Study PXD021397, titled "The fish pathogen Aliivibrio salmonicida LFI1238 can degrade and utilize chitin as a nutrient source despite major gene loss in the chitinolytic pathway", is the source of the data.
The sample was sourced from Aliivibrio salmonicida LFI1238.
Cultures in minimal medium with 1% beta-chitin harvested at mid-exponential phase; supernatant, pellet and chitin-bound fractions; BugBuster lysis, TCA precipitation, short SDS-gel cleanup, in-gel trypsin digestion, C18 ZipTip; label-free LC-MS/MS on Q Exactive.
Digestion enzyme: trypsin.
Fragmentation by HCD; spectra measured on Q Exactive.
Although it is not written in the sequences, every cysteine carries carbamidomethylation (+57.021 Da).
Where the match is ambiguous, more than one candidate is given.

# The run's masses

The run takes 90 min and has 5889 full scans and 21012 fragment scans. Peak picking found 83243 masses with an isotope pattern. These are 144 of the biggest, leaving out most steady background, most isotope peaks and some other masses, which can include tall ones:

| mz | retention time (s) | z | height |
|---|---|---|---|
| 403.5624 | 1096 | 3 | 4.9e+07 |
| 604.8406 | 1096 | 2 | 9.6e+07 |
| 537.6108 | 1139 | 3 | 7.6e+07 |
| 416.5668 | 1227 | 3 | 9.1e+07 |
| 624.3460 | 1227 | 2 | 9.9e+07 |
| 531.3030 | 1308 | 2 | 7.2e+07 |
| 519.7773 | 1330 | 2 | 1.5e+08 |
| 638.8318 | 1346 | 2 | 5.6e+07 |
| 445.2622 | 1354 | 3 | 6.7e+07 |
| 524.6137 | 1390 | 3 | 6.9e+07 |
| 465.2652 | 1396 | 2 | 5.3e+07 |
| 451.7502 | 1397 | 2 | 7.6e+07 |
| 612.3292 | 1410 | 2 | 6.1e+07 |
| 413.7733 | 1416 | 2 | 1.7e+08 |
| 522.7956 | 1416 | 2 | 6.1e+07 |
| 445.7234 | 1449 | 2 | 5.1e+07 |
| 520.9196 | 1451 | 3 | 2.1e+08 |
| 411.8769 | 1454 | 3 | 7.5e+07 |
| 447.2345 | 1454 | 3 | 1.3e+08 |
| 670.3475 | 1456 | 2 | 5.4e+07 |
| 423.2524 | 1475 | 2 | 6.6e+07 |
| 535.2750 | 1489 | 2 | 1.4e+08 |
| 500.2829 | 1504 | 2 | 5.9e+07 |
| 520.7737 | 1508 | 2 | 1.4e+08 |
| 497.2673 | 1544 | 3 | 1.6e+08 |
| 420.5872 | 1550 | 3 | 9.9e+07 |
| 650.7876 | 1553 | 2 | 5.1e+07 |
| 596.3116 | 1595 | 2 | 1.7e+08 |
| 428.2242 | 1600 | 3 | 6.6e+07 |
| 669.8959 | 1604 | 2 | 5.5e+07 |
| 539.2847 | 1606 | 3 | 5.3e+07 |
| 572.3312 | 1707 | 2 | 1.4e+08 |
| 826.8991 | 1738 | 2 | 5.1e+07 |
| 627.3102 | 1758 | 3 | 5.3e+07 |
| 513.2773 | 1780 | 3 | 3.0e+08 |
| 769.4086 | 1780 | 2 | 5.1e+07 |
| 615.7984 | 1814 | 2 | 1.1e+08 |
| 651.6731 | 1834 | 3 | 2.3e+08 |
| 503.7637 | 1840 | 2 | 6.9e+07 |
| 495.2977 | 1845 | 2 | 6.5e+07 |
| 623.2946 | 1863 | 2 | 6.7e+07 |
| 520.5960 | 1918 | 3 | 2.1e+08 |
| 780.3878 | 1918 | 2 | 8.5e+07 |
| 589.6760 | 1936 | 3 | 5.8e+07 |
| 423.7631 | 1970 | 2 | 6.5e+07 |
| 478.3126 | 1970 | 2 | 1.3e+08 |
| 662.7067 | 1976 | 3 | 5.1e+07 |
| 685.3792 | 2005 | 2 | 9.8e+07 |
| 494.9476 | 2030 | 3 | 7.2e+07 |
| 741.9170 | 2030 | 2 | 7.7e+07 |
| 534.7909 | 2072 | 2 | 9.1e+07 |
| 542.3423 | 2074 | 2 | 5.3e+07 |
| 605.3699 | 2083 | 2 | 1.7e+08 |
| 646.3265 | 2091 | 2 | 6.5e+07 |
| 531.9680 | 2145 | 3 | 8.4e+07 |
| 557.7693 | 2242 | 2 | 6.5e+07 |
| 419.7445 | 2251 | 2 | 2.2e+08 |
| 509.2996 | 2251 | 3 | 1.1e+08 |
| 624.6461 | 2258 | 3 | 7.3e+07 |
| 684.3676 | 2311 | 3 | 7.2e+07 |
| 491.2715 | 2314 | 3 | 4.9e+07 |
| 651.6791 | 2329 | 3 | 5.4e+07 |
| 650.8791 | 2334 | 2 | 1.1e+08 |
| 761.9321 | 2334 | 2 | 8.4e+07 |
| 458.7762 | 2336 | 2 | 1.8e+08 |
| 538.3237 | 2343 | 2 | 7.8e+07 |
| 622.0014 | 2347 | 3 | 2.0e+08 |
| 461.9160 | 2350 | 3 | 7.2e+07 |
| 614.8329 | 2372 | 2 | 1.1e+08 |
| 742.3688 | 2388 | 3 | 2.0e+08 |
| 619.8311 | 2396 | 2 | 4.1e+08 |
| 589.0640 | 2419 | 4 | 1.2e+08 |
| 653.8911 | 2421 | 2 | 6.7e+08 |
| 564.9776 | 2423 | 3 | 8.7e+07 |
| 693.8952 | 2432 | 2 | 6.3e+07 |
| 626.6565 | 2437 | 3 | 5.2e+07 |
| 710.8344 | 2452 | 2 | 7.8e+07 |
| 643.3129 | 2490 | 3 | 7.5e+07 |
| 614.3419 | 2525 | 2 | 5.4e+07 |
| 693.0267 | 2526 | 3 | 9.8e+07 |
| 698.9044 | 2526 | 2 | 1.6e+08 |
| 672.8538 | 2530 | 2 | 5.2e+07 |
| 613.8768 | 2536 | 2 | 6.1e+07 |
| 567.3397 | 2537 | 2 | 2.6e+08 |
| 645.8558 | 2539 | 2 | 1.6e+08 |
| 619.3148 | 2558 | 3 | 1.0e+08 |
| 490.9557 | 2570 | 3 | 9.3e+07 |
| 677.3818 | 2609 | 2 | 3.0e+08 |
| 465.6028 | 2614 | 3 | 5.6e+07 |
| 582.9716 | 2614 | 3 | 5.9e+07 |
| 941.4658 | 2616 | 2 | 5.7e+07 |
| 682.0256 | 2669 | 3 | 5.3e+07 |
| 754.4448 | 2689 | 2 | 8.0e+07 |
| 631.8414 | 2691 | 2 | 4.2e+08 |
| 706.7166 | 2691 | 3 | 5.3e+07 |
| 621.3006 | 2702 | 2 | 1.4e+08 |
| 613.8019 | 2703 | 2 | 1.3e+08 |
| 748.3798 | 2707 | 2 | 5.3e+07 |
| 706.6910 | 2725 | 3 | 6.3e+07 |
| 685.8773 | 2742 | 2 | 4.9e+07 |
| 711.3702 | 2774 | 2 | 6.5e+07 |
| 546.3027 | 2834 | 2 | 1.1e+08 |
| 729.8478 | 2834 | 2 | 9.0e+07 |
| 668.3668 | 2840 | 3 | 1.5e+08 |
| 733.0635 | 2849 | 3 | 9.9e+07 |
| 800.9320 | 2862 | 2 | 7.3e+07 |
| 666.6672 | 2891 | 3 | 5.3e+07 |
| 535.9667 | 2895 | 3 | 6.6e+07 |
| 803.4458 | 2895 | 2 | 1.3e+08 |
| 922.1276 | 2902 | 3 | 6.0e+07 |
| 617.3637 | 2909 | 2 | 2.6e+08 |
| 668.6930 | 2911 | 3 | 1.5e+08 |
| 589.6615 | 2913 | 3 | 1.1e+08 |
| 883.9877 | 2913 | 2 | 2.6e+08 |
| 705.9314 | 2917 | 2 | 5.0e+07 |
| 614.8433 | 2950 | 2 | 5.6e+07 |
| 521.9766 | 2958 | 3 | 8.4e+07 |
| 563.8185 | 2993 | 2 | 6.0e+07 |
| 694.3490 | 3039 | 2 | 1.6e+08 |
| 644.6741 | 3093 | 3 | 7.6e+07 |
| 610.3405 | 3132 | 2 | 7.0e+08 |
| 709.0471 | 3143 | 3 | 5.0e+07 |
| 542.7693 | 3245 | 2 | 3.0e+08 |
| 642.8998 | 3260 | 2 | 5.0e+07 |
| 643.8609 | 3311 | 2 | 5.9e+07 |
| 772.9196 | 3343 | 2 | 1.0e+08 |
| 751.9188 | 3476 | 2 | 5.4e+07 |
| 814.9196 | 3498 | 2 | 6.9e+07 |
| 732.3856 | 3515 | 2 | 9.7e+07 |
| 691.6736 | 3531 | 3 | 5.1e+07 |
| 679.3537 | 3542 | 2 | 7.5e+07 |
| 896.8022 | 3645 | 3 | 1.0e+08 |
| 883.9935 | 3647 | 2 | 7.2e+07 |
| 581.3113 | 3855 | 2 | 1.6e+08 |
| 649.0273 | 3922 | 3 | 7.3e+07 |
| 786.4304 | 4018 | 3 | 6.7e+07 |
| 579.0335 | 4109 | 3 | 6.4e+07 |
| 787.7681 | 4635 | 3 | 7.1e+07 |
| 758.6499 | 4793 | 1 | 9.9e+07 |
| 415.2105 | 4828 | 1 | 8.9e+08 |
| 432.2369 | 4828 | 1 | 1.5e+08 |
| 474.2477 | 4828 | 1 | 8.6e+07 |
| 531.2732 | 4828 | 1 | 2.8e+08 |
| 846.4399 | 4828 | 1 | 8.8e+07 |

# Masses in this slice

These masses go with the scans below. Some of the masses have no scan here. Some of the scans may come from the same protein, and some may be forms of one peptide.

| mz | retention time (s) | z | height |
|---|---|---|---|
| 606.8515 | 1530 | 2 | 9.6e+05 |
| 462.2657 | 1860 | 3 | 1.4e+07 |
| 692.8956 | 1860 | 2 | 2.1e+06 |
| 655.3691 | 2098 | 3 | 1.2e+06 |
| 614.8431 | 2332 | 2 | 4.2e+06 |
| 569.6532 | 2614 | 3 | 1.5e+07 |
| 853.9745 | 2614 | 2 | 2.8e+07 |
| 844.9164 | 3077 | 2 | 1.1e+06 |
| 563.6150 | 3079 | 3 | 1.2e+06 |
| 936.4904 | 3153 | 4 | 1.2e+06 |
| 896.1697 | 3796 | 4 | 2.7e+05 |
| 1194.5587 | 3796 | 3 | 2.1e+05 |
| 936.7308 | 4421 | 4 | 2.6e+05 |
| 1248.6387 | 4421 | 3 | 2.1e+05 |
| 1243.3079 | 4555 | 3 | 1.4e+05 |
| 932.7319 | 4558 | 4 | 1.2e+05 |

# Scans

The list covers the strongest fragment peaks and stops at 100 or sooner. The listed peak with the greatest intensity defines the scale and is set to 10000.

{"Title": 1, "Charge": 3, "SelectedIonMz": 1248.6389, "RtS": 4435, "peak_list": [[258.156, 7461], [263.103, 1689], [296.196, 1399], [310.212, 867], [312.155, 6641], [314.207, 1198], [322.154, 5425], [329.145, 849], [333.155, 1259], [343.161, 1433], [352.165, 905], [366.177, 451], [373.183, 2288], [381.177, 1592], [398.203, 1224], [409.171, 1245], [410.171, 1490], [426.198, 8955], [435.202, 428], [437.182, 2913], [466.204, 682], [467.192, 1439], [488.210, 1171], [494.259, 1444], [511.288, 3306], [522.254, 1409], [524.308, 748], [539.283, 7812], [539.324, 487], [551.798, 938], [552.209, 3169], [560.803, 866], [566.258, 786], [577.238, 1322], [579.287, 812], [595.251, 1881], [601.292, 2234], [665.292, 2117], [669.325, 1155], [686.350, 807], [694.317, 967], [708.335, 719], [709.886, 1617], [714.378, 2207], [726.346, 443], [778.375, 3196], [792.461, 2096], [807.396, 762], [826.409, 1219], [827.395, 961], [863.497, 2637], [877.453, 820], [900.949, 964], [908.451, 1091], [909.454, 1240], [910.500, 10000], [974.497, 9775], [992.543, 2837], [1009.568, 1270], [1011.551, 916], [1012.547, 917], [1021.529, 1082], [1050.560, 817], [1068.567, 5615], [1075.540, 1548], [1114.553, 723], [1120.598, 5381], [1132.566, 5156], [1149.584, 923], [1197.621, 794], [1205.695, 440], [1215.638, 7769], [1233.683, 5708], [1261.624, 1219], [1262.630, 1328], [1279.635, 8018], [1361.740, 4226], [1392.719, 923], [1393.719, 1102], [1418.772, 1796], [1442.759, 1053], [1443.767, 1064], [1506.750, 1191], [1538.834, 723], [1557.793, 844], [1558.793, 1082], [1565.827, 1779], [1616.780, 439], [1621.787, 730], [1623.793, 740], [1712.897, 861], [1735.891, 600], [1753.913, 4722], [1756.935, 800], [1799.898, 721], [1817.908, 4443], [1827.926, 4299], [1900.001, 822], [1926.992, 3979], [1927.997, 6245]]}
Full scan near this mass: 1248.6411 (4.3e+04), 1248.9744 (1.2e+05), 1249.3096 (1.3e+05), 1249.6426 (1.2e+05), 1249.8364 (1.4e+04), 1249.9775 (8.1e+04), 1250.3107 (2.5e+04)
Identified fragments: 322.154 -> y2 +M(+15.99)R; 437.182 -> y3 +D; 552.209 -> y4 +D; 665.292 -> y5 +L; 778.375 -> y6 +L; 974.497 -> y8 +PV; 1075.540 -> y9 +T; 1132.566 -> y10 +G; 1279.635 -> y11 +F; 1392.719 -> y12 +I; 1506.750 -> y13 +N; 1621.787 -> y14 +D; 1817.908 -> y16 +PV; 909.454 -> y16++; 314.207 -> b3 +VLT; 792.461 -> b7; 863.497 -> b8 +A; 992.543 -> b9 +E; 1120.598 -> b10 +Q; 560.803 -> b10++; 1233.683 -> b11 +I; 1361.740 -> b12 +Q; 1418.772 -> b13 +G; 709.886 -> b13++; 1565.827 -> b14 +F; 1712.897 -> b15 +F; 1827.926 -> b16 +D; 1926.992 -> b17 +V; 258.156 -> y2-CH4SO; 373.183 -> y3-CH4SO; 488.210 -> y4-CH4SO; 601.292 -> y5-CH4SO; 714.378 -> y6-CH4SO; 381.177 -> y6-NH3++; 910.500 -> y8-CH4SO; 1011.551 -> y9-CH4SO; 1068.567 -> y10-CH4SO; 1114.553 -> y10-H2O; 1215.638 -> y11-CH4SO; 1261.624 -> y11-H2O; 1442.759 -> y13-CH4SO; 1557.793 -> y14-CH4SO; 1753.913 -> y16-CH4SO; 1799.898 -> y16-H2O; 877.453 -> y16-CH4SO++; 900.949 -> y16-NH3++; 296.196 -> b3-H2O; 524.308 -> b5-H2O; 551.798 -> b10-H2O++; 1205.695 -> a11; 263.103 -> FD internal; 310.212 -> PVL internal; 312.155 -> DVP internal; 329.145 -> AEQ internal; 333.155 -> QGF internal; 343.161 -> DNI internal; 352.165 -> GFF internal; 366.177 -> DLH internal; 410.171 -> FFD internal; 426.198 -> PVDN internal; 466.204 -> HAEQ internal; 467.192 -> GFFD internal; 539.283 -> PVDNI internal; 686.350 -> PVDNIF internal; 1012.547 -> y9-CH4SO isotope; 1262.630 -> y11-H2O isotope; 1393.719 -> y12 isotope; 1443.767 -> y13-CH4SO isotope; 1558.793 -> y14-CH4SO isotope; 1927.997 -> b17 isotope
Likeliest peptide: VLTIDLHAEQIQGFFDVPVDNIFGTPVLLDDM(+15.99)R - 99%
Source protein: Ribose-phosphate pyrophosphokinase (prs, B6EHH1)

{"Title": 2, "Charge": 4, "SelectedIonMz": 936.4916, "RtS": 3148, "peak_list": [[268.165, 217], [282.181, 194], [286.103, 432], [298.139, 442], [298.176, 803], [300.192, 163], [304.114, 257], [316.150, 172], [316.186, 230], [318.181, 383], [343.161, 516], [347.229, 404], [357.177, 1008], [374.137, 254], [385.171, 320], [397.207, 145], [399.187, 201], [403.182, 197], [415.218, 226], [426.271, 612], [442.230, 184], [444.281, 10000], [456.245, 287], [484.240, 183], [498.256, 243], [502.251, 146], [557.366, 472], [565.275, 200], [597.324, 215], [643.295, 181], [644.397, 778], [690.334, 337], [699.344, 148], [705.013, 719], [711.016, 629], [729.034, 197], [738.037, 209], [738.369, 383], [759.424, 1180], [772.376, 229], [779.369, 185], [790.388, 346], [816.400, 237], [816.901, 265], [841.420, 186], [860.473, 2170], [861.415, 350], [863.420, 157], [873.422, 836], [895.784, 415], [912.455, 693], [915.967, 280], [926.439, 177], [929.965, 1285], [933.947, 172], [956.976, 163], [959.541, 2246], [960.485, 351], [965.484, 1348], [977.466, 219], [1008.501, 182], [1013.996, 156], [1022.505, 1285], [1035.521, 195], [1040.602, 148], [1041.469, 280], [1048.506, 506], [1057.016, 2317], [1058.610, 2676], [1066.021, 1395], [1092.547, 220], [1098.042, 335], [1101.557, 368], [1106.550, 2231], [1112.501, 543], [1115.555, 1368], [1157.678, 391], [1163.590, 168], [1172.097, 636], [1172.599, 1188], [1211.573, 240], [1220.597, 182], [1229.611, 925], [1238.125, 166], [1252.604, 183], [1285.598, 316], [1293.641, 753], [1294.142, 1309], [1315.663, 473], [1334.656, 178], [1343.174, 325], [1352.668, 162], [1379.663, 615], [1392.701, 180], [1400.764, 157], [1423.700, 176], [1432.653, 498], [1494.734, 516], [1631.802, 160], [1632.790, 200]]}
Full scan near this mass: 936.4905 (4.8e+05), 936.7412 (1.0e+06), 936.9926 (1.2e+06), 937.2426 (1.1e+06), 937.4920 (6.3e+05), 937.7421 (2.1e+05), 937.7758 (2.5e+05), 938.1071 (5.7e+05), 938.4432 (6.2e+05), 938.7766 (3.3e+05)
Identified fragments: 347.229 -> y3 +LSK; 444.281 -> y4 +P; 557.366 -> y5 +I; 644.397 -> y6 +S; 759.424 -> y7 +D; 860.473 -> y8 +T; 959.541 -> y9 +V; 1058.610 -> y10 +V; 1157.678 -> y11 +V; 1400.764 -> y13 +DQ; 318.181 -> b3 +VFA; 790.388 -> b7; 960.485 -> b9 +AV; 1352.668 -> b13; 1423.700 -> b14 +A; 1494.734 -> b15 +A; 1631.802 -> b16 +H; 816.400 -> b16++; 873.422 -> b17++ +N; 929.965 -> b18++ +I; 965.484 -> b19++ +A; 1022.505 -> b20++ +N; 1066.021 -> b21++ +S; 711.016 -> b21+++; 1115.555 -> b22++ +V; 1172.097 -> b23++ +I; 1229.611 -> b24++ +D; 1293.641 -> b25++ +Q; 1343.174 -> b26++ +V; 895.784 -> b26+++; 1392.701 -> b27++ +V; 426.271 -> y4-H2O; 1040.602 -> y10-H2O; 772.376 -> b7-H2O; 1334.656 -> b13-H2O; 956.976 -> b19-NH3++; 1013.996 -> b20-NH3++; 1057.016 -> b21-H2O++; 1106.550 -> b22-H2O++; 1163.590 -> b23-NH3++; 1220.597 -> b24-H2O++; 282.181 -> SVI-H2O internal; 286.103 -> TDS-H2O internal; 298.139 -> VTD-H2O internal; 298.176 -> SIP internal; 300.192 -> SVI internal; 304.114 -> TDS internal; 316.150 -> VTD internal; 343.161 -> DQV internal; 357.177 -> IDQ internal; 403.182 -> VTDS internal; 415.218 -> SVID internal; 442.230 -> DQVV internal; 456.245 -> VIDQ internal; 816.901 -> b16++ isotope; 1172.599 -> b23++ isotope; 1294.142 -> b25++ isotope
Likeliest peptide: VFAYATHAVFSGTAAHNIANSVIDQVVVTDSIPLSK - 99%
Source protein: Ribose-phosphate pyrophosphokinase (prs, B6EHH1)

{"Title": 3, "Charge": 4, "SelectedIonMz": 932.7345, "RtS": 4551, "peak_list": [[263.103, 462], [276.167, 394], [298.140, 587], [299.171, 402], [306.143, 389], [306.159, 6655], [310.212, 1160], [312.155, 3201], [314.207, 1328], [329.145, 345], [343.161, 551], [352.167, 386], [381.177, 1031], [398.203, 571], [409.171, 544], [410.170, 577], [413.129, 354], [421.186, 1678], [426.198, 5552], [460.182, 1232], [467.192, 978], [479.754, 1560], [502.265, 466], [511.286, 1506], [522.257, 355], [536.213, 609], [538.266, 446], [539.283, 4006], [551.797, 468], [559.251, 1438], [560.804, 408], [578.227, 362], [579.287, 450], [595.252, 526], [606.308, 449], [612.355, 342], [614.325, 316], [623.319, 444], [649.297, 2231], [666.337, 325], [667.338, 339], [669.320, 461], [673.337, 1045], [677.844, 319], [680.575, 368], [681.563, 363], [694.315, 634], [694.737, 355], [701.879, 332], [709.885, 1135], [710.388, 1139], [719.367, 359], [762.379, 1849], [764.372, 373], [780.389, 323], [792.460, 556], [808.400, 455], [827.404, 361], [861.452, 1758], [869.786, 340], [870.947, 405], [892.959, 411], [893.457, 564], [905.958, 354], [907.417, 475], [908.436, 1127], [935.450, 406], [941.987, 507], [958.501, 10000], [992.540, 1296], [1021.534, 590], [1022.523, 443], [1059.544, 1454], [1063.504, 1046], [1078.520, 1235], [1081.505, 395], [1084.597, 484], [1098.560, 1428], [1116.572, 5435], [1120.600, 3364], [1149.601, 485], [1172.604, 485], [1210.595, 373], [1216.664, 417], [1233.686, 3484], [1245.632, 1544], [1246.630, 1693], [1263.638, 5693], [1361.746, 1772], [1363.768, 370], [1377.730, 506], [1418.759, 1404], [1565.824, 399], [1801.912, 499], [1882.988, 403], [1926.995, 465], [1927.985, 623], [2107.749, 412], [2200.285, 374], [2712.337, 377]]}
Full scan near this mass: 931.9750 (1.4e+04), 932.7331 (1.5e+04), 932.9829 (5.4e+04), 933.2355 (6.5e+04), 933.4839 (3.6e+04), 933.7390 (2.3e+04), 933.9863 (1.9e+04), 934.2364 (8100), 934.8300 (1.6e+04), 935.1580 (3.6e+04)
Compared with scan 1, this peptide measures about 15.99 Da lighter. The peaks in common include scan 1's b10, b10++, b11, b12, b13, b13++, b14 and b17. Moved by the same mass: that scan's y2 to 306.159, y3 to 421.186, y4 to 536.213, y5 to 649.297, y6 to 762.379.
Identified fragments: 306.159 -> y2 +MR; 421.186 -> y3 +D; 536.213 -> y4 +D; 649.297 -> y5 +L; 762.379 -> y6 +L; 861.452 -> y7 +V; 958.501 -> y8 +P; 479.754 -> y8++; 1059.544 -> y9 +T; 1116.572 -> y10 +G; 1263.638 -> y11 +F; 1801.912 -> y16; 314.207 -> b3 +VLT; 792.460 -> b7; 992.540 -> b9 +AE; 1120.600 -> b10 +Q; 560.804 -> b10++; 1233.686 -> b11 +I; 1361.746 -> b12 +Q; 1418.759 -> b13 +G; 709.885 -> b13++; 1565.824 -> b14 +F; 1926.995 -> b17 +FDV; 1098.560 -> y10-H2O; 1245.632 -> y11-H2O; 623.319 -> y11-H2O++; 1882.988 -> y17-H2O; 941.987 -> y17-H2O++; 551.797 -> b10-H2O++; 1216.664 -> b11-NH3; 905.958 -> b16-NH3++; 263.103 -> FD internal; 299.171 -> IQG internal; 306.143 -> FGT internal; 310.212 -> PVL internal; 312.155 -> DVP internal; 329.145 -> AEQ internal; 343.161 -> DNI internal; 352.167 -> GFF internal; 410.170 -> FFD internal; 426.198 -> PVDN internal; 467.192 -> GFFD internal; 539.283 -> PVDNI internal; 710.388 -> b13++ isotope; 1246.630 -> y11-H2O isotope; 1927.985 -> b17 isotope
Likeliest peptide: VLTIDLHAEQIQGFFDVPVDNIFGTPVLLDDMR - 99%
Source protein: Ribose-phosphate pyrophosphokinase (prs, B6EHH1)

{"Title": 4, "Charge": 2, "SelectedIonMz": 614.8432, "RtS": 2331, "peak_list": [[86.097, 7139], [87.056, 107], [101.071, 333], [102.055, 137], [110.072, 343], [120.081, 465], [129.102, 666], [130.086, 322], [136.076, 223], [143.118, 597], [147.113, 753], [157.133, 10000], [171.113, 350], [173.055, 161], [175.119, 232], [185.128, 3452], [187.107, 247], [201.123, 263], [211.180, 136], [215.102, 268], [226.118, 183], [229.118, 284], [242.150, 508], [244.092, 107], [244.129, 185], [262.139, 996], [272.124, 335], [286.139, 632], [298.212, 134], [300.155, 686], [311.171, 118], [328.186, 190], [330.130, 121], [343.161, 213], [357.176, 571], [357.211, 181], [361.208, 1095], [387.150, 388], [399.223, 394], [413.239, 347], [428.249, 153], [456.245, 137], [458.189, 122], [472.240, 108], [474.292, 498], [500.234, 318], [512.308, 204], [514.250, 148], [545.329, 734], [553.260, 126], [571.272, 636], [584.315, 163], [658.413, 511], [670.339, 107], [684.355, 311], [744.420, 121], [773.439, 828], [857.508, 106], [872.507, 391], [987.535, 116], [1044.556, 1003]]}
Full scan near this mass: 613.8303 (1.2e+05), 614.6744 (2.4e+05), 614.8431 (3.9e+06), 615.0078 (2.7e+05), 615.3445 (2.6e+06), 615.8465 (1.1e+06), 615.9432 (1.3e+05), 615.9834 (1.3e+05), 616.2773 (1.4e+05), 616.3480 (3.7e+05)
Identified fragments: 147.113 -> y1 +K; 262.139 -> y2 +D; 361.208 -> y3 +V; 474.292 -> y4 +I; 545.329 -> y5 +A; 658.413 -> y6 +I; 773.439 -> y7 +D; 872.507 -> y8 +V; 987.535 -> y9 +D; 1044.556 -> y10 +G; 185.128 -> b2 +AL; 242.150 -> b3 +G; 357.176 -> b4 +D; 456.245 -> b5 +V; 571.272 -> b6 +D; 684.355 -> b7 +I; 129.102 -> y1-H2O; 130.086 -> y1-NH3; 244.129 -> y2-H2O; 428.249 -> y8-NH3++; 553.260 -> b6-H2O; 157.133 -> a2; 143.118 -> LG-CO internal; 171.113 -> LG internal; 173.055 -> GD internal; 187.107 -> DV-CO internal; 201.123 -> DI-CO internal; 215.102 -> DV internal; 229.118 -> DI internal; 272.124 -> GDV internal; 286.139 -> LGD internal; 298.212 -> IAI internal; 300.155 -> DIA internal; 328.186 -> VDI internal; 330.130 -> DVD internal; 387.150 -> GDVD internal; 399.223 -> VDIA internal; 413.239 -> DIAI internal; 86.097 -> immonium L/I
Likeliest peptide: ALGDVDIAIVDK - 99%
Source protein: Ribose-phosphate pyrophosphokinase (prs, B6EHH1)

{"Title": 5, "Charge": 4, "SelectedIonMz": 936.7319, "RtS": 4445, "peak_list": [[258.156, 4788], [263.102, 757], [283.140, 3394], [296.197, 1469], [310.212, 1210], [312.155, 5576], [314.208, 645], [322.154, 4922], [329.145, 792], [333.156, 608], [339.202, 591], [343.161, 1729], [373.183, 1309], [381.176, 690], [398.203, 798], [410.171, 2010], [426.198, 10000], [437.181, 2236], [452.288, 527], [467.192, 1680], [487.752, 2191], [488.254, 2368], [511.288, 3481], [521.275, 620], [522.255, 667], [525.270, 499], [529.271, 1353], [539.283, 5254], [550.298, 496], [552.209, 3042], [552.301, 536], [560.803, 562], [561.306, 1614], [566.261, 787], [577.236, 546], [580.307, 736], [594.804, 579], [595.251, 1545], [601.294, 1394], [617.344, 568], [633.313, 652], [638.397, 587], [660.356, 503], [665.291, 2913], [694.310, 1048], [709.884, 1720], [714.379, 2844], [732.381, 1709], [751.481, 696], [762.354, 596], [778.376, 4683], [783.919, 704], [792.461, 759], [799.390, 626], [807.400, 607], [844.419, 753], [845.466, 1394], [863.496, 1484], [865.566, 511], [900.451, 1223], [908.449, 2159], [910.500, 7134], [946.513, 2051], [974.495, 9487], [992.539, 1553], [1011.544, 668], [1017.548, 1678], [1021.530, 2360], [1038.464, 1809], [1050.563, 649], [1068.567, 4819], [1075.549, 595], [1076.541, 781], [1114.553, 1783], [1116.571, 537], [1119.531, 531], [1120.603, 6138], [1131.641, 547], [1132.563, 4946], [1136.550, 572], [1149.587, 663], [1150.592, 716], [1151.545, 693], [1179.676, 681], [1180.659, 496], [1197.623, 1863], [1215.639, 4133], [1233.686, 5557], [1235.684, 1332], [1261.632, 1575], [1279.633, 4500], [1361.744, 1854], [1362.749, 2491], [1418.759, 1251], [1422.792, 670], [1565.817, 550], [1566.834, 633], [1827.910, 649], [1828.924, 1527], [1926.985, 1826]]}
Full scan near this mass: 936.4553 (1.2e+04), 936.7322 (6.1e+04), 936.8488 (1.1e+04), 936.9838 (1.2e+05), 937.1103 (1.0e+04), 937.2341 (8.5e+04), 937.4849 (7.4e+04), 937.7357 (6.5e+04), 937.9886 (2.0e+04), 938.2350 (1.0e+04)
The same neutral mass as scan 1, in a different charge state and at about the same time. The peaks in common include scan 1's y3, y4, y5, y6, y8, y9, y10 and y11.
Identified fragments: 322.154 -> y2 +M(+15.99)R; 437.181 -> y3 +D; 552.209 -> y4 +D; 665.291 -> y5 +L; 778.376 -> y6 +L; 974.495 -> y8 +PV; 487.752 -> y8++; 1075.549 -> y9 +T; 1132.563 -> y10 +G; 1279.633 -> y11 +F; 314.208 -> b3 +VLT; 792.461 -> b7; 863.496 -> b8 +A; 992.539 -> b9 +E; 1120.603 -> b10 +Q; 560.803 -> b10++; 1233.686 -> b11 +I; 617.344 -> b11++; 1361.744 -> b12 +Q; 1418.759 -> b13 +G; 709.884 -> b13++; 1565.817 -> b14 +F; 1827.910 -> b16 +FD; 1926.985 -> b17 +V; 258.156 -> y2-CH4SO; 373.183 -> y3-CH4SO; 601.294 -> y5-CH4SO; 714.379 -> y6-CH4SO; 381.176 -> y6-NH3++; 910.500 -> y8-CH4SO; 1011.544 -> y9-CH4SO; 529.271 -> y9-H2O++; 1068.567 -> y10-CH4SO; 1114.553 -> y10-H2O; 1215.639 -> y11-CH4SO; 1261.632 -> y11-H2O; 900.451 -> y16-H2O++; 296.197 -> b3-H2O; 263.102 -> FD internal; 310.212 -> PVL internal; 312.155 -> DVP internal; 329.145 -> AEQ internal; 333.156 -> QGF internal; 343.161 -> DNI internal; 410.171 -> FFD internal; 426.198 -> PVDN internal; 467.192 -> GFFD internal; 539.283 -> PVDNI internal; 488.254 -> y8++ isotope; 1362.749 -> b12 isotope
Likeliest peptide: VLTIDLHAEQIQGFFDVPVDNIFGTPVLLDDM(+15.99)R - 99%
Source protein: Ribose-phosphate pyrophosphokinase (prs, B6EHH1)

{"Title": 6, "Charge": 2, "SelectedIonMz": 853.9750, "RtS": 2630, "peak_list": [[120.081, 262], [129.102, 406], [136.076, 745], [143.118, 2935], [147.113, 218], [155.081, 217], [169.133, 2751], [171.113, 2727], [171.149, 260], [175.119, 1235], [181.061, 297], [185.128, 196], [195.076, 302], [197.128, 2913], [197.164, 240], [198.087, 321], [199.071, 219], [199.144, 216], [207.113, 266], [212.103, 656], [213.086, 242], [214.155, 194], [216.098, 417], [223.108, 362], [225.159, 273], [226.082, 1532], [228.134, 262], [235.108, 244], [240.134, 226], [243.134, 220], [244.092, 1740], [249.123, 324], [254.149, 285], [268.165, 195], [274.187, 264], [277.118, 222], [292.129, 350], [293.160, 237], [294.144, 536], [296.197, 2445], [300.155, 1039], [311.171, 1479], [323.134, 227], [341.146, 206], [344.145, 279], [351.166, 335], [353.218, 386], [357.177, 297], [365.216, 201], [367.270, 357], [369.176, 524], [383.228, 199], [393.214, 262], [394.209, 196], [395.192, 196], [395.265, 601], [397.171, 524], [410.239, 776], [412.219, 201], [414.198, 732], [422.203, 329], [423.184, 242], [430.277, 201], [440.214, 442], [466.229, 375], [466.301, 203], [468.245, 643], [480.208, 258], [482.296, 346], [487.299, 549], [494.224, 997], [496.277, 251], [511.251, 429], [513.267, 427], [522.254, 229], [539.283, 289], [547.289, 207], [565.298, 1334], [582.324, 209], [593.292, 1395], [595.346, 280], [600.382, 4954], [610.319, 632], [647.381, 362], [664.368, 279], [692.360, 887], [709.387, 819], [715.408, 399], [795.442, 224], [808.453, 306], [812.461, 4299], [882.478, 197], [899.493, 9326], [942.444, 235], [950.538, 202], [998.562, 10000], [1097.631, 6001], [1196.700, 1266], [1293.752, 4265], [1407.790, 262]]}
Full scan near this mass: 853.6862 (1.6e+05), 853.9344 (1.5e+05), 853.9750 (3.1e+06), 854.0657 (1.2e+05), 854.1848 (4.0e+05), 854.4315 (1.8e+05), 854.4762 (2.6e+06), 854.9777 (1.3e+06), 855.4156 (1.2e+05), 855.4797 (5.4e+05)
Identified fragments: 175.119 -> y1 +R; 274.187 -> y2 +V; 430.277 -> y4 +GV; 487.299 -> y5 +G; 600.382 -> y6 +L; 715.408 -> y7 +D; 812.461 -> y8 +P; 899.493 -> y9 +S; 998.562 -> y10 +V; 1097.631 -> y11 +V; 1196.700 -> y12 +V; 1293.752 -> y13 +P; 647.381 -> y13++; 1407.790 -> y14 +N; 171.113 -> b2 +GL; 300.155 -> b3 +E; 414.198 -> b4 +N; 511.251 -> b5 +P; 610.319 -> b6 +V; 709.387 -> b7 +V; 808.453 -> b8 +V; 795.442 -> y8-NH3; 397.171 -> b4-NH3; 494.224 -> b5-NH3; 593.292 -> b6-NH3; 692.360 -> b7-NH3; 143.118 -> a2; 582.324 -> a6; 169.133 -> PV-CO internal; 171.149 -> VV-CO internal; 197.128 -> PV internal; 199.144 -> VV internal; 212.103 -> NP internal; 213.086 -> PD internal; 216.098 -> EN-CO internal; 226.082 -> EN-H2O internal; 228.134 -> LGG internal; 243.134 -> LE internal; 244.092 -> EN internal; 296.197 -> PVV internal; 311.171 -> NPV internal; 323.134 -> ENP-H2O internal; 341.146 -> ENP internal; 357.177 -> LEN internal; 383.228 -> VVSP internal; 395.265 -> PVVV internal; 410.239 -> NPVV internal; 440.214 -> ENPV internal; 482.296 -> PVVVS internal; 539.283 -> PDLGGV internal
Likeliest peptide: GLENPVVVSPDLGGVVR - 99%
Source protein: Ribose-phosphate pyrophosphokinase (prs, B6EHH1)

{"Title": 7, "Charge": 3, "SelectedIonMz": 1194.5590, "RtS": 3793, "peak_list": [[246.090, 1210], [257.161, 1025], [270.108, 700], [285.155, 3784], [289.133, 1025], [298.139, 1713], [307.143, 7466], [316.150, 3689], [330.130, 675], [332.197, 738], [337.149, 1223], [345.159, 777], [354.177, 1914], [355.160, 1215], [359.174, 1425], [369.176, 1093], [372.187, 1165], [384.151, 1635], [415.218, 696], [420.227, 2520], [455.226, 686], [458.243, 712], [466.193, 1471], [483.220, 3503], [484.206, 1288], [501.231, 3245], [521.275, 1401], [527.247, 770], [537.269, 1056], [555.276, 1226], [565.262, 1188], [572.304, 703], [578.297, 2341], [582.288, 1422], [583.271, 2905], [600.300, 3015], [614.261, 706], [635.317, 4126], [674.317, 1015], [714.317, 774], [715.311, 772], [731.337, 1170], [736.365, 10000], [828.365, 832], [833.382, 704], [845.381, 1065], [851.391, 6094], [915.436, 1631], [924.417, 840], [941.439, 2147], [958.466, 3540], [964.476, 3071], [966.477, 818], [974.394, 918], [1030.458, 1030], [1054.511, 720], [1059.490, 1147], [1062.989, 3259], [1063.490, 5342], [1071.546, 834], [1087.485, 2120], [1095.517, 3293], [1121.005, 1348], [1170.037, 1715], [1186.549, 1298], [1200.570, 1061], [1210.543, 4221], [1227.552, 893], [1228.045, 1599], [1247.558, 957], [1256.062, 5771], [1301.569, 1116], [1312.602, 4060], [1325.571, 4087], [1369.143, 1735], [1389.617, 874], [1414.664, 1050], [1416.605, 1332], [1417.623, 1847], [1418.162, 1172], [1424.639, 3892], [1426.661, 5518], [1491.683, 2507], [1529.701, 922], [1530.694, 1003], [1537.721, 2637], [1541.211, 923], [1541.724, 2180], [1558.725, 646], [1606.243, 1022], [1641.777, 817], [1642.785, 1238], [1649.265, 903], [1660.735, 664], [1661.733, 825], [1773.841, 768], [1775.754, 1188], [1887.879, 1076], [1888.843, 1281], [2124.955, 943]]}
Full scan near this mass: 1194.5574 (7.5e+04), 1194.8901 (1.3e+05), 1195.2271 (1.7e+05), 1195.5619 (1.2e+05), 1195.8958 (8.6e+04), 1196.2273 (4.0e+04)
Identified fragments: 307.143 -> y2 +CK; 420.227 -> y3 +L; 521.275 -> y4 +T; 578.297 -> y5 +G; 635.317 -> y6 +G; 736.365 -> y7 +T; 851.391 -> y8 +D; 964.476 -> y9 +I; 1095.517 -> y10 +M; 1210.543 -> y11 +D; 1325.571 -> y12 +D; 1424.639 -> y13 +V; 1537.721 -> y14 +I; 2124.955 -> y19; 1062.989 -> y19++; 1170.037 -> y21++ +VD; 1227.552 -> y22++ +D; 1256.062 -> y23++ +G; 1312.602 -> y24++ +I; 1369.143 -> y25++ +L; 1491.683 -> y27++ +MN; 1541.211 -> y28++ +V; 1649.265 -> y30++ +SE; 285.155 -> b3 +ANV; 372.187 -> b4 +S; 501.231 -> b5 +E; 600.300 -> b6 +V; 731.337 -> b7 +M; 845.381 -> b8 +N; 958.466 -> b9 +L; 1071.546 -> b10 +I; 289.133 -> y2-H2O; 833.382 -> y8-H2O; 1247.558 -> y23-NH3++; 354.177 -> b4-H2O; 355.160 -> b4-NH3; 483.220 -> b5-H2O; 484.206 -> b5-NH3; 582.288 -> b6-H2O; 583.271 -> b6-NH3; 714.317 -> b7-NH3; 941.439 -> b9-NH3; 257.161 -> a3; 572.304 -> a6; 246.090 -> MN internal; 298.139 -> VSE-H2O internal; 316.150 -> VSE internal; 330.130 -> DVD internal; 345.159 -> VMN internal; 359.174 -> MNL internal; 415.218 -> VSEV internal; 458.243 -> VMNL internal; 1063.490 -> y19++ isotope; 1228.045 -> y22++ isotope; 1541.724 -> y28++ isotope
Likeliest peptide: ANVSEVMNLIGDVDGRDCVIVDDMIDTGGTLCK - 99%
Source protein: Ribose-phosphate pyrophosphokinase (prs, B6EHH1)

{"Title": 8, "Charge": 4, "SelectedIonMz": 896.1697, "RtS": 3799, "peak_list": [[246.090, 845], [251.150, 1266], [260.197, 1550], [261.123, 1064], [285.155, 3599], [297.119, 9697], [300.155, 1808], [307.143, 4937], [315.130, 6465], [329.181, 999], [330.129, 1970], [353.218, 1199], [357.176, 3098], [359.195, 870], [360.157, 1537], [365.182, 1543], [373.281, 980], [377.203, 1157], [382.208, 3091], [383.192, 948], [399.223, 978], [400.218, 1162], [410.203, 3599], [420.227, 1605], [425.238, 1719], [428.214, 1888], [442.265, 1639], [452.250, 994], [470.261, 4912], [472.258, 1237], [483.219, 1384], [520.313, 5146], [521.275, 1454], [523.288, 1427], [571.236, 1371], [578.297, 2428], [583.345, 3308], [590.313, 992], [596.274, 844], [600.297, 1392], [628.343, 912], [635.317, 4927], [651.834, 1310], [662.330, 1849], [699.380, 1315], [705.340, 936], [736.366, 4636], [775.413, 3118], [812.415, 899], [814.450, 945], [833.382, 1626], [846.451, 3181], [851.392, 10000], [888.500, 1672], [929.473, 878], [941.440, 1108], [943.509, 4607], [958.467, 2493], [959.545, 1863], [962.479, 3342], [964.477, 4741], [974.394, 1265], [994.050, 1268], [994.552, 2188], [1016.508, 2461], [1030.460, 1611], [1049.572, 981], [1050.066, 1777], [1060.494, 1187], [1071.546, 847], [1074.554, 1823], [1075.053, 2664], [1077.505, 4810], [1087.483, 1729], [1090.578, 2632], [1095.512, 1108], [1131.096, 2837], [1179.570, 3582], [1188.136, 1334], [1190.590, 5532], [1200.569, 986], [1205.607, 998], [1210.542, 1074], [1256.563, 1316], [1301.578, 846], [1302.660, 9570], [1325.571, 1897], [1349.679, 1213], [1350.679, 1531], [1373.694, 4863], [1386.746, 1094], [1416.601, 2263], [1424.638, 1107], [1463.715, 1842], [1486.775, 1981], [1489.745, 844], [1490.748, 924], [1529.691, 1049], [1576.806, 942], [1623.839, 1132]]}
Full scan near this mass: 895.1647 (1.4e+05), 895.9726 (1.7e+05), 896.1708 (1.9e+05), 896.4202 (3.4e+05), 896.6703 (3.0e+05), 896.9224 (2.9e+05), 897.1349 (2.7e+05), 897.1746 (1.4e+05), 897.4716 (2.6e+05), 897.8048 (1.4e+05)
The same neutral mass as scan 7, in a different charge state and at about the same time. Recurring here: that scan's y6, y7, y8, y9, y10, y11, y12 and y13.
Identified fragments: 307.143 -> y2 +CK; 420.227 -> y3 +L; 521.275 -> y4 +T; 578.297 -> y5 +G; 635.317 -> y6 +G; 736.366 -> y7 +T; 851.392 -> y8 +D; 964.477 -> y9 +I; 1095.512 -> y10 +M; 1210.542 -> y11 +D; 1325.571 -> y12 +D; 1424.638 -> y13 +V; 285.155 -> b3 +ANV; 600.297 -> b6 +SEV; 958.467 -> b9 +MNL; 1071.546 -> b10 +I; 833.382 -> y8-H2O; 1077.505 -> y10-H2O; 483.219 -> b5-H2O; 941.440 -> b9-NH3; 329.181 -> GGTL internal; 330.129 -> DVD internal; 360.157 -> EVM internal; 399.223 -> LIGD internal; 472.258 -> MNLI internal
Likeliest peptide: ANVSEVMNLIGDVDGRDCVIVDDMIDTGGTLCK - 99%
Source protein: Ribose-phosphate pyrophosphokinase (prs, B6EHH1)
Probably co-isolated: EGQILFTYLHLAPDFPQTEDLIK [z=3] - 260.197 -> y2; 315.130 -> b3; 373.281 -> y3; 428.214 -> b4; 846.451 -> y7; 943.509 -> y8; 1090.578 -> y9; 1205.607 -> y10; 1302.660 -> y11; 1373.694 -> y12; 1386.746 -> b12; 1486.775 -> y13; 1623.839 -> y14

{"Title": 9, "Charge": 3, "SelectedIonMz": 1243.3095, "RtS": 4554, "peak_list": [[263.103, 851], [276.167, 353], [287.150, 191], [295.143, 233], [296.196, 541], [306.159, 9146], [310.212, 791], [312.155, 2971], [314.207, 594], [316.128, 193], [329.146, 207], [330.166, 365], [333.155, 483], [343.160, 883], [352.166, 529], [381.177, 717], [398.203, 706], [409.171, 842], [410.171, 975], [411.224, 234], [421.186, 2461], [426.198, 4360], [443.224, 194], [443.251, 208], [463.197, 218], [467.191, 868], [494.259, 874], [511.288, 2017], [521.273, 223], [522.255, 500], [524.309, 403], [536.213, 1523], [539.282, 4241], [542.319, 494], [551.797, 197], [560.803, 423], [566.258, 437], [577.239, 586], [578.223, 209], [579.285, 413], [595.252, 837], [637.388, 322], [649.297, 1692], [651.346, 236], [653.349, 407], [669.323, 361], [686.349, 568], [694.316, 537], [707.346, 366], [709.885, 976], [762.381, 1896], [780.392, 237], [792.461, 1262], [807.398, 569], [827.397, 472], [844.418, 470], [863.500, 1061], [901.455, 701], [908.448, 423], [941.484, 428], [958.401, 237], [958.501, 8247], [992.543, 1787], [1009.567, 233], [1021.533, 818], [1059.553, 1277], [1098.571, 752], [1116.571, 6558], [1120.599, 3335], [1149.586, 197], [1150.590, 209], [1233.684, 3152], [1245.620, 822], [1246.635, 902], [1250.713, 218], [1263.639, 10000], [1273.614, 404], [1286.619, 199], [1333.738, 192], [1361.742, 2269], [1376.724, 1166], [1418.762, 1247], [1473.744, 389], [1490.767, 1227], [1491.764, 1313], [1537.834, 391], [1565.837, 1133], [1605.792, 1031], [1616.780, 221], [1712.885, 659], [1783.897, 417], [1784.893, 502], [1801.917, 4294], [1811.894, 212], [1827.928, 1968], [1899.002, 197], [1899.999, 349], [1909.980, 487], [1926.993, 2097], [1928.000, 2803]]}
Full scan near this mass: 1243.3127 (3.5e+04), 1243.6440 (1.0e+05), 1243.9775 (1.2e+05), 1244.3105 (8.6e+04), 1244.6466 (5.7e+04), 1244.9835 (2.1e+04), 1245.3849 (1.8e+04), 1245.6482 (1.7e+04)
The same neutral mass as scan 3, at another charge and at about the same time. The peaks in common include scan 3's y4, y5, y6, y8, y9, y10, y11 and y16.
Identified fragments: 306.159 -> y2 +MR; 421.186 -> y3 +D; 536.213 -> y4 +D; 649.297 -> y5 +L; 762.381 -> y6 +L; 958.501 -> y8 +PV; 1059.553 -> y9 +T; 1116.571 -> y10 +G; 1263.639 -> y11 +F; 1376.724 -> y12 +I; 1490.767 -> y13 +N; 1605.792 -> y14 +D; 1801.917 -> y16 +PV; 901.455 -> y16++; 314.207 -> b3 +VLT; 542.319 -> b5 +ID; 792.461 -> b7 +LH; 863.500 -> b8 +A; 992.543 -> b9 +E; 1120.599 -> b10 +Q; 560.803 -> b10++; 1233.684 -> b11 +I; 1361.742 -> b12 +Q; 1418.762 -> b13 +G; 709.885 -> b13++; 1565.837 -> b14 +F; 1712.885 -> b15 +F; 1827.928 -> b16 +D; 1926.993 -> b17 +V; 844.418 -> y7-NH3; 941.484 -> y8-NH3; 521.273 -> y9-H2O++; 1098.571 -> y10-H2O; 1245.620 -> y11-H2O; 1473.744 -> y13-NH3; 1783.897 -> y16-H2O; 1784.893 -> y16-NH3; 296.196 -> b3-H2O; 524.309 -> b5-H2O; 637.388 -> b6-H2O; 551.797 -> b10-H2O++; 1909.980 -> b17-NH3; 1537.834 -> a14; 1899.002 -> a17; 263.103 -> FD internal; 295.143 -> FF internal; 310.212 -> PVL internal; 312.155 -> DVP internal; 329.146 -> AEQ internal; 330.166 -> TID internal; 333.155 -> QGF internal; 343.160 -> DNI internal; 352.166 -> GFF internal; 410.171 -> FFD internal; 411.224 -> DVPV internal; 426.198 -> PVDN internal; 443.251 -> LTID internal; 467.191 -> GFFD internal; 539.282 -> PVDNI internal; 653.349 -> PVLLDD internal; 686.349 -> PVDNIF internal; 1491.764 -> y13 isotope; 1899.999 -> a17 isotope; 1928.000 -> b17 isotope
Likeliest peptide: VLTIDLHAEQIQGFFDVPVDNIFGTPVLLDDMR - 99%
Source protein: Ribose-phosphate pyrophosphokinase (prs, B6EHH1)

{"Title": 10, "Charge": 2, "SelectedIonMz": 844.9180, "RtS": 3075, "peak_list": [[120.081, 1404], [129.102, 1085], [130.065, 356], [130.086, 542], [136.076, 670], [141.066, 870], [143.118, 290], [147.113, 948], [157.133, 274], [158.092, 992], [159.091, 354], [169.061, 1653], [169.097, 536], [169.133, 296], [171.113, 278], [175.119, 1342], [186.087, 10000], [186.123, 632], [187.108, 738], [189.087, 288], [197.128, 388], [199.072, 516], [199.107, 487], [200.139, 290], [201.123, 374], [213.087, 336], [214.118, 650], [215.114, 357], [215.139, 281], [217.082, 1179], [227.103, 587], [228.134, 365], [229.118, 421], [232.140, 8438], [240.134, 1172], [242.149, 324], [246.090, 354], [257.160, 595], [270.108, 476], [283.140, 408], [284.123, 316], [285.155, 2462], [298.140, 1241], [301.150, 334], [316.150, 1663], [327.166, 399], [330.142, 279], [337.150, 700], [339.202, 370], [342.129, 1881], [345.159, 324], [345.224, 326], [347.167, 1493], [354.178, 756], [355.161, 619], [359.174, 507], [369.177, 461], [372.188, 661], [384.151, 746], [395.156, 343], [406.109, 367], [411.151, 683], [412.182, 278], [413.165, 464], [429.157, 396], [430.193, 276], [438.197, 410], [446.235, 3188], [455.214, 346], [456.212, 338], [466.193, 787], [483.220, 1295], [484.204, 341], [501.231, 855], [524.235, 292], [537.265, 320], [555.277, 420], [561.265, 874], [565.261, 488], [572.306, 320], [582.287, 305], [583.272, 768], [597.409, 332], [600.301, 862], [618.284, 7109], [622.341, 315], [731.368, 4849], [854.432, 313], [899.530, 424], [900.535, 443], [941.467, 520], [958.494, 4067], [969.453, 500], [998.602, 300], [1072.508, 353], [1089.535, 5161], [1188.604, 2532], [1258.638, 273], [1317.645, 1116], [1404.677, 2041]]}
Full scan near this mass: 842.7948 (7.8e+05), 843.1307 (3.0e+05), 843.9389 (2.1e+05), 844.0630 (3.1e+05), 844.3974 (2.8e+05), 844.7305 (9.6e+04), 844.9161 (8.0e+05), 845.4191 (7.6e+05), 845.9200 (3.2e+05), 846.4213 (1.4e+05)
Compared with scan 7, the neutral mass is about 1892.83 Da lighter. The peaks in common include that scan's b3, b4, b5 and b6.
Identified fragments: 175.119 -> y1 +R; 232.140 -> y2 +G; 347.167 -> y3 +D; 446.235 -> y4 +V; 561.265 -> y5 +D; 618.284 -> y6 +G; 731.368 -> y7 +I; 958.494 -> y9 +NL; 1089.535 -> y10 +M; 1188.604 -> y11 +V; 1317.645 -> y12 +E; 1404.677 -> y13 +S; 186.087 -> b2 +AN; 285.155 -> b3 +V; 372.188 -> b4 +S; 501.231 -> b5 +E; 600.301 -> b6 +V; 215.114 -> y2-NH3; 330.142 -> y3-NH3; 941.467 -> y9-NH3; 1072.508 -> y10-NH3; 169.061 -> b2-NH3; 354.178 -> b4-H2O; 355.161 -> b4-NH3; 483.220 -> b5-H2O; 484.204 -> b5-NH3; 582.287 -> b6-H2O; 583.272 -> b6-NH3; 158.092 -> a2; 257.160 -> a3; 572.306 -> a6; 143.118 -> IG-CO internal; 169.097 -> VS-H2O internal; 171.113 -> IG internal; 186.123 -> NV-CO internal; 187.108 -> VS internal; 189.087 -> SE-CO internal; 199.072 -> SE-H2O internal; 200.139 -> NL-CO internal; 201.123 -> EV-CO internal; 214.118 -> NV internal; 217.082 -> SE internal; 228.134 -> NL internal; 229.118 -> EV internal; 246.090 -> MN internal; 283.140 -> NVS-H2O internal; 298.140 -> VSE-H2O internal; 301.150 -> NVS internal; 316.150 -> VSE internal; 345.159 -> VMN internal; 359.174 -> MNL internal; 430.193 -> NVSE internal
Likeliest peptide: ANVSEVMNLIGDVDGR - 99%
Source protein: Ribose-phosphate pyrophosphokinase (prs, B6EHH1)

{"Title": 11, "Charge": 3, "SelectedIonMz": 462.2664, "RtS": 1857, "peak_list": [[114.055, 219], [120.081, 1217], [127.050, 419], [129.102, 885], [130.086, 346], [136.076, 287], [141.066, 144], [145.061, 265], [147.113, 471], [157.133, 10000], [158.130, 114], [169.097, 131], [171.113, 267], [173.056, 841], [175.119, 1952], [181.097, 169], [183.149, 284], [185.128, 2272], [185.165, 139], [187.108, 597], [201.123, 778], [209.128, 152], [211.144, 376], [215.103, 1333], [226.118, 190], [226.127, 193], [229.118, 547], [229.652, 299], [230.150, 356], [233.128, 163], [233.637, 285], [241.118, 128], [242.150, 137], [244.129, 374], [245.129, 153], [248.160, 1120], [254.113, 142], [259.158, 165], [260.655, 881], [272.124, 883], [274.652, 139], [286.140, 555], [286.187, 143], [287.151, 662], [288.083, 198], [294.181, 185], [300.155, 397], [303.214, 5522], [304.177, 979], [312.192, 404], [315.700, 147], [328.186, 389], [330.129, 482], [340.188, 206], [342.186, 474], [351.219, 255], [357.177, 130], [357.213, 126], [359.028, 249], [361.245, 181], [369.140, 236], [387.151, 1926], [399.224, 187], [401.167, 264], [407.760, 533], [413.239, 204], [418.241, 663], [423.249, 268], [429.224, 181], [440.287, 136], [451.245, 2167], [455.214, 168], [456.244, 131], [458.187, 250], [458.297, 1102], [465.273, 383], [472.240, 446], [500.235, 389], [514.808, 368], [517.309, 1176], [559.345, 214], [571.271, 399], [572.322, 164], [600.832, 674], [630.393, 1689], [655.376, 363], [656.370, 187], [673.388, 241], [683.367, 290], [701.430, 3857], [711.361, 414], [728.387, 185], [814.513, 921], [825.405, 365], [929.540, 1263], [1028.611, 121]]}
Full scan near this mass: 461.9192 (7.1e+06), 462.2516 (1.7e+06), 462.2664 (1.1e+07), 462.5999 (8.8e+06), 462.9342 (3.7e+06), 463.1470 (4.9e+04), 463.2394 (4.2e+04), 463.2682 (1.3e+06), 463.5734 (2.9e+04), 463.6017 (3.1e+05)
Relative to scan 4, the neutral mass is about 156.11 Da heavier. Recurring here: scan 4's b2, b3, b4, b5 and b6. Moved by the same mass: scan 4's y1 to 303.214 (y2 here), y2 to 418.241 (y3 here), y3 to 517.309 (y4 here), y4 to 630.393 (y5 here), y5 to 701.430 (y6 here).
Identified fragments: 175.119 -> y1 +R; 303.214 -> y2 +K; 418.241 -> y3 +D; 517.309 -> y4 +V; 259.158 -> y4++; 630.393 -> y5 +I; 315.700 -> y5++; 701.430 -> y6 +A; 351.219 -> y6++; 814.513 -> y7 +I; 407.760 -> y7++; 929.540 -> y8 +D; 465.273 -> y8++; 1028.611 -> y9 +V; 514.808 -> y9++; 572.322 -> y10++ +D; 600.832 -> y11++ +G; 185.128 -> b2 +AL; 242.150 -> b3 +G; 357.177 -> b4 +D; 456.244 -> b5 +V; 571.271 -> b6 +D; 286.187 -> y2-NH3; 157.133 -> a2; 145.061 -> GD-CO internal; 171.113 -> LG internal; 173.056 -> GD internal; 187.108 -> DV-CO internal; 201.123 -> DI-CO internal; 215.103 -> DV internal; 229.118 -> DI internal; 244.129 -> DK internal; 272.124 -> GDV internal; 286.140 -> LGD internal; 300.155 -> DIA internal; 328.186 -> VDI internal; 330.129 -> DVD internal; 387.151 -> GDVD internal; 399.224 -> VDIA internal; 413.239 -> DIAI internal
Likeliest peptide: ALGDVDIAIVDKR - 99%
Source protein: Ribose-phosphate pyrophosphokinase (prs, B6EHH1)
Probably co-isolated: FRFPYNTPLTK [z=3] - 147.113 -> y1; 248.160 -> y2; 304.177 -> b2; 361.245 -> y3; 451.245 -> b3; 458.297 -> y4; 559.345 -> y5; 673.388 -> y6; 711.361 -> b5; 825.405 -> b6

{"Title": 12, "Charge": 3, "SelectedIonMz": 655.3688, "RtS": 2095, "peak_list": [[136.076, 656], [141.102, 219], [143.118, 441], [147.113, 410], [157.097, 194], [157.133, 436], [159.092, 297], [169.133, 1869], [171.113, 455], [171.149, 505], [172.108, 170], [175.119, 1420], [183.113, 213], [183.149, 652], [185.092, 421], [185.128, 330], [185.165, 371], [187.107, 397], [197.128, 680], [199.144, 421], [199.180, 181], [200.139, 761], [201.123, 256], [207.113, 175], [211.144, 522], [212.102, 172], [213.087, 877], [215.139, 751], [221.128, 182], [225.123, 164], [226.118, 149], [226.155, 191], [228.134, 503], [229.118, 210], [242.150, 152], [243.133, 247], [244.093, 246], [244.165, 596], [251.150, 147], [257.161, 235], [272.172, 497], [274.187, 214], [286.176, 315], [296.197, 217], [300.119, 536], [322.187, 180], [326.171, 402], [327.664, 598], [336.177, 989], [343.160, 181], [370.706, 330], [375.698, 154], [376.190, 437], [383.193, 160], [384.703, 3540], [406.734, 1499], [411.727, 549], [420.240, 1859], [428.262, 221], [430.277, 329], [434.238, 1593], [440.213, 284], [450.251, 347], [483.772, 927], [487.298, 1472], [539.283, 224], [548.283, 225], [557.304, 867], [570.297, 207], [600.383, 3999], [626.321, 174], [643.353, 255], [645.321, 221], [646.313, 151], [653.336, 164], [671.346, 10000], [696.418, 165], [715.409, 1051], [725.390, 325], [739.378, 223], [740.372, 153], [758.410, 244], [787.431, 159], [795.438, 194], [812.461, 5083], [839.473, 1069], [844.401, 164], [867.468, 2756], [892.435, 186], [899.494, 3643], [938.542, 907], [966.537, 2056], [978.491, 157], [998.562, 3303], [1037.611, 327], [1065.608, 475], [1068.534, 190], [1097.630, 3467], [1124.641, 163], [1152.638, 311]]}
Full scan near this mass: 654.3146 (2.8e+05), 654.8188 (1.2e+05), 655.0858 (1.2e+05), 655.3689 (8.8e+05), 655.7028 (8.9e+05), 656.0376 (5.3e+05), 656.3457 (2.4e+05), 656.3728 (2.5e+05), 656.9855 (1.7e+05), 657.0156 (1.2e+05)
Relative to scan 6, the neutral mass is about 257.15 Da heavier. The peaks in common include that scan's y4, y5, y6, y7, y8, y9, y10 and y11. Shifted by that mass: that scan's b2 to 428.262 (b4 here), b3 to 557.304 (b5 here), b4 to 671.346 (b6 here), b6 to 867.468 (b8 here), b7 to 966.537 (b9 here).
Identified fragments: 175.119 -> y1 +R; 274.187 -> y2 +V; 430.277 -> y4 +GV; 487.298 -> y5 +G; 600.383 -> y6 +L; 715.409 -> y7 +D; 812.461 -> y8 +P; 406.734 -> y8++; 899.494 -> y9 +S; 450.251 -> y9++; 998.562 -> y10 +V; 1097.630 -> y11 +V; 428.262 -> b4; 557.304 -> b5 +E; 671.346 -> b6 +N; 336.177 -> b6++; 384.703 -> b7++ +P; 867.468 -> b8 +V; 434.238 -> b8++; 966.537 -> b9 +V; 483.772 -> b9++; 1065.608 -> b10 +V; 1152.638 -> b11 +S; 257.161 -> y2-NH3; 795.438 -> y8-NH3; 653.336 -> b6-H2O; 327.664 -> b6-NH3++; 375.698 -> b7-H2O++; 376.190 -> b7-NH3++; 643.353 -> a6; 839.473 -> a8; 938.542 -> a9; 1037.611 -> a10; 1124.641 -> a11; 143.118 -> GL-CO internal; 157.097 -> GV internal; 169.133 -> PV-CO internal; 171.113 -> GL internal; 171.149 -> VV-CO internal; 185.092 -> SP internal; 187.107 -> VS internal; 197.128 -> PV internal; 199.144 -> VV internal; 201.123 -> DL-CO internal; 212.102 -> NP internal; 213.087 -> PD internal; 215.139 -> LE-CO internal; 225.123 -> LE-H2O internal; 228.134 -> LGG internal; 229.118 -> DL internal; 243.133 -> LE internal; 244.093 -> EN internal; 286.176 -> VVS internal; 296.197 -> PVV internal; 300.119 -> SPD internal; 326.171 -> PDL internal; 343.160 -> DLGG internal; 383.193 -> PDLG internal; 440.213 -> ENPV internal; 539.283 -> PDLGGV internal
Likeliest peptide: TRGLENPVVVSPDLGGVVR - 99%
Source protein: Ribose-phosphate pyrophosphokinase (prs, B6EHH1)

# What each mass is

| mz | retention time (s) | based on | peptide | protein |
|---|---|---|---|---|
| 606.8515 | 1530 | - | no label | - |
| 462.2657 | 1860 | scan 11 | ALGDVDIAIVDKR | prs |
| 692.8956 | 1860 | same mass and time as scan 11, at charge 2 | ALGDVDIAIVDKR | prs |
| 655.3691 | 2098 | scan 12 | TRGLENPVVVSPDLGGVVR | prs |
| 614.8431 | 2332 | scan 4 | ALGDVDIAIVDK | prs |
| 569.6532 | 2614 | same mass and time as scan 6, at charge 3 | GLENPVVVSPDLGGVVR | prs |
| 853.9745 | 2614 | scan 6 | GLENPVVVSPDLGGVVR | prs |
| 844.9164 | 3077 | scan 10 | ANVSEVMNLIGDVDGR | prs |
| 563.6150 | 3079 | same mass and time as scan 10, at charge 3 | ANVSEVMNLIGDVDGR | prs |
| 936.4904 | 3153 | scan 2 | VFAYATHAVFSGTAAHNIANSVIDQVVVTDSIPLSK | prs |
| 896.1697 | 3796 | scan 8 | ANVSEVMNLIGDVDGRDCVIVDDMIDTGGTLCK | prs |
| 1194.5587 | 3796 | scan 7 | ANVSEVMNLIGDVDGRDCVIVDDMIDTGGTLCK | prs |
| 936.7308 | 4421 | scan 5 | VLTIDLHAEQIQGFFDVPVDNIFGTPVLLDDM(+15.99)R | prs |
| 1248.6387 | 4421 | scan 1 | VLTIDLHAEQIQGFFDVPVDNIFGTPVLLDDM(+15.99)R | prs |
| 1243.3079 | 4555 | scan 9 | VLTIDLHAEQIQGFFDVPVDNIFGTPVLLDDMR | prs |
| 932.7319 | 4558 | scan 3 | VLTIDLHAEQIQGFFDVPVDNIFGTPVLLDDMR | prs |

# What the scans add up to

- Scans 1, 2, 3, 4, 5, 6, 7, 8, 9, 10, 11 and 12: 8 peptides of Ribose-phosphate pyrophosphokinase (prs, B6EHH1). These scans cover residues 142-193, 200-212, 216-248 and 261-296 of its 332 residues.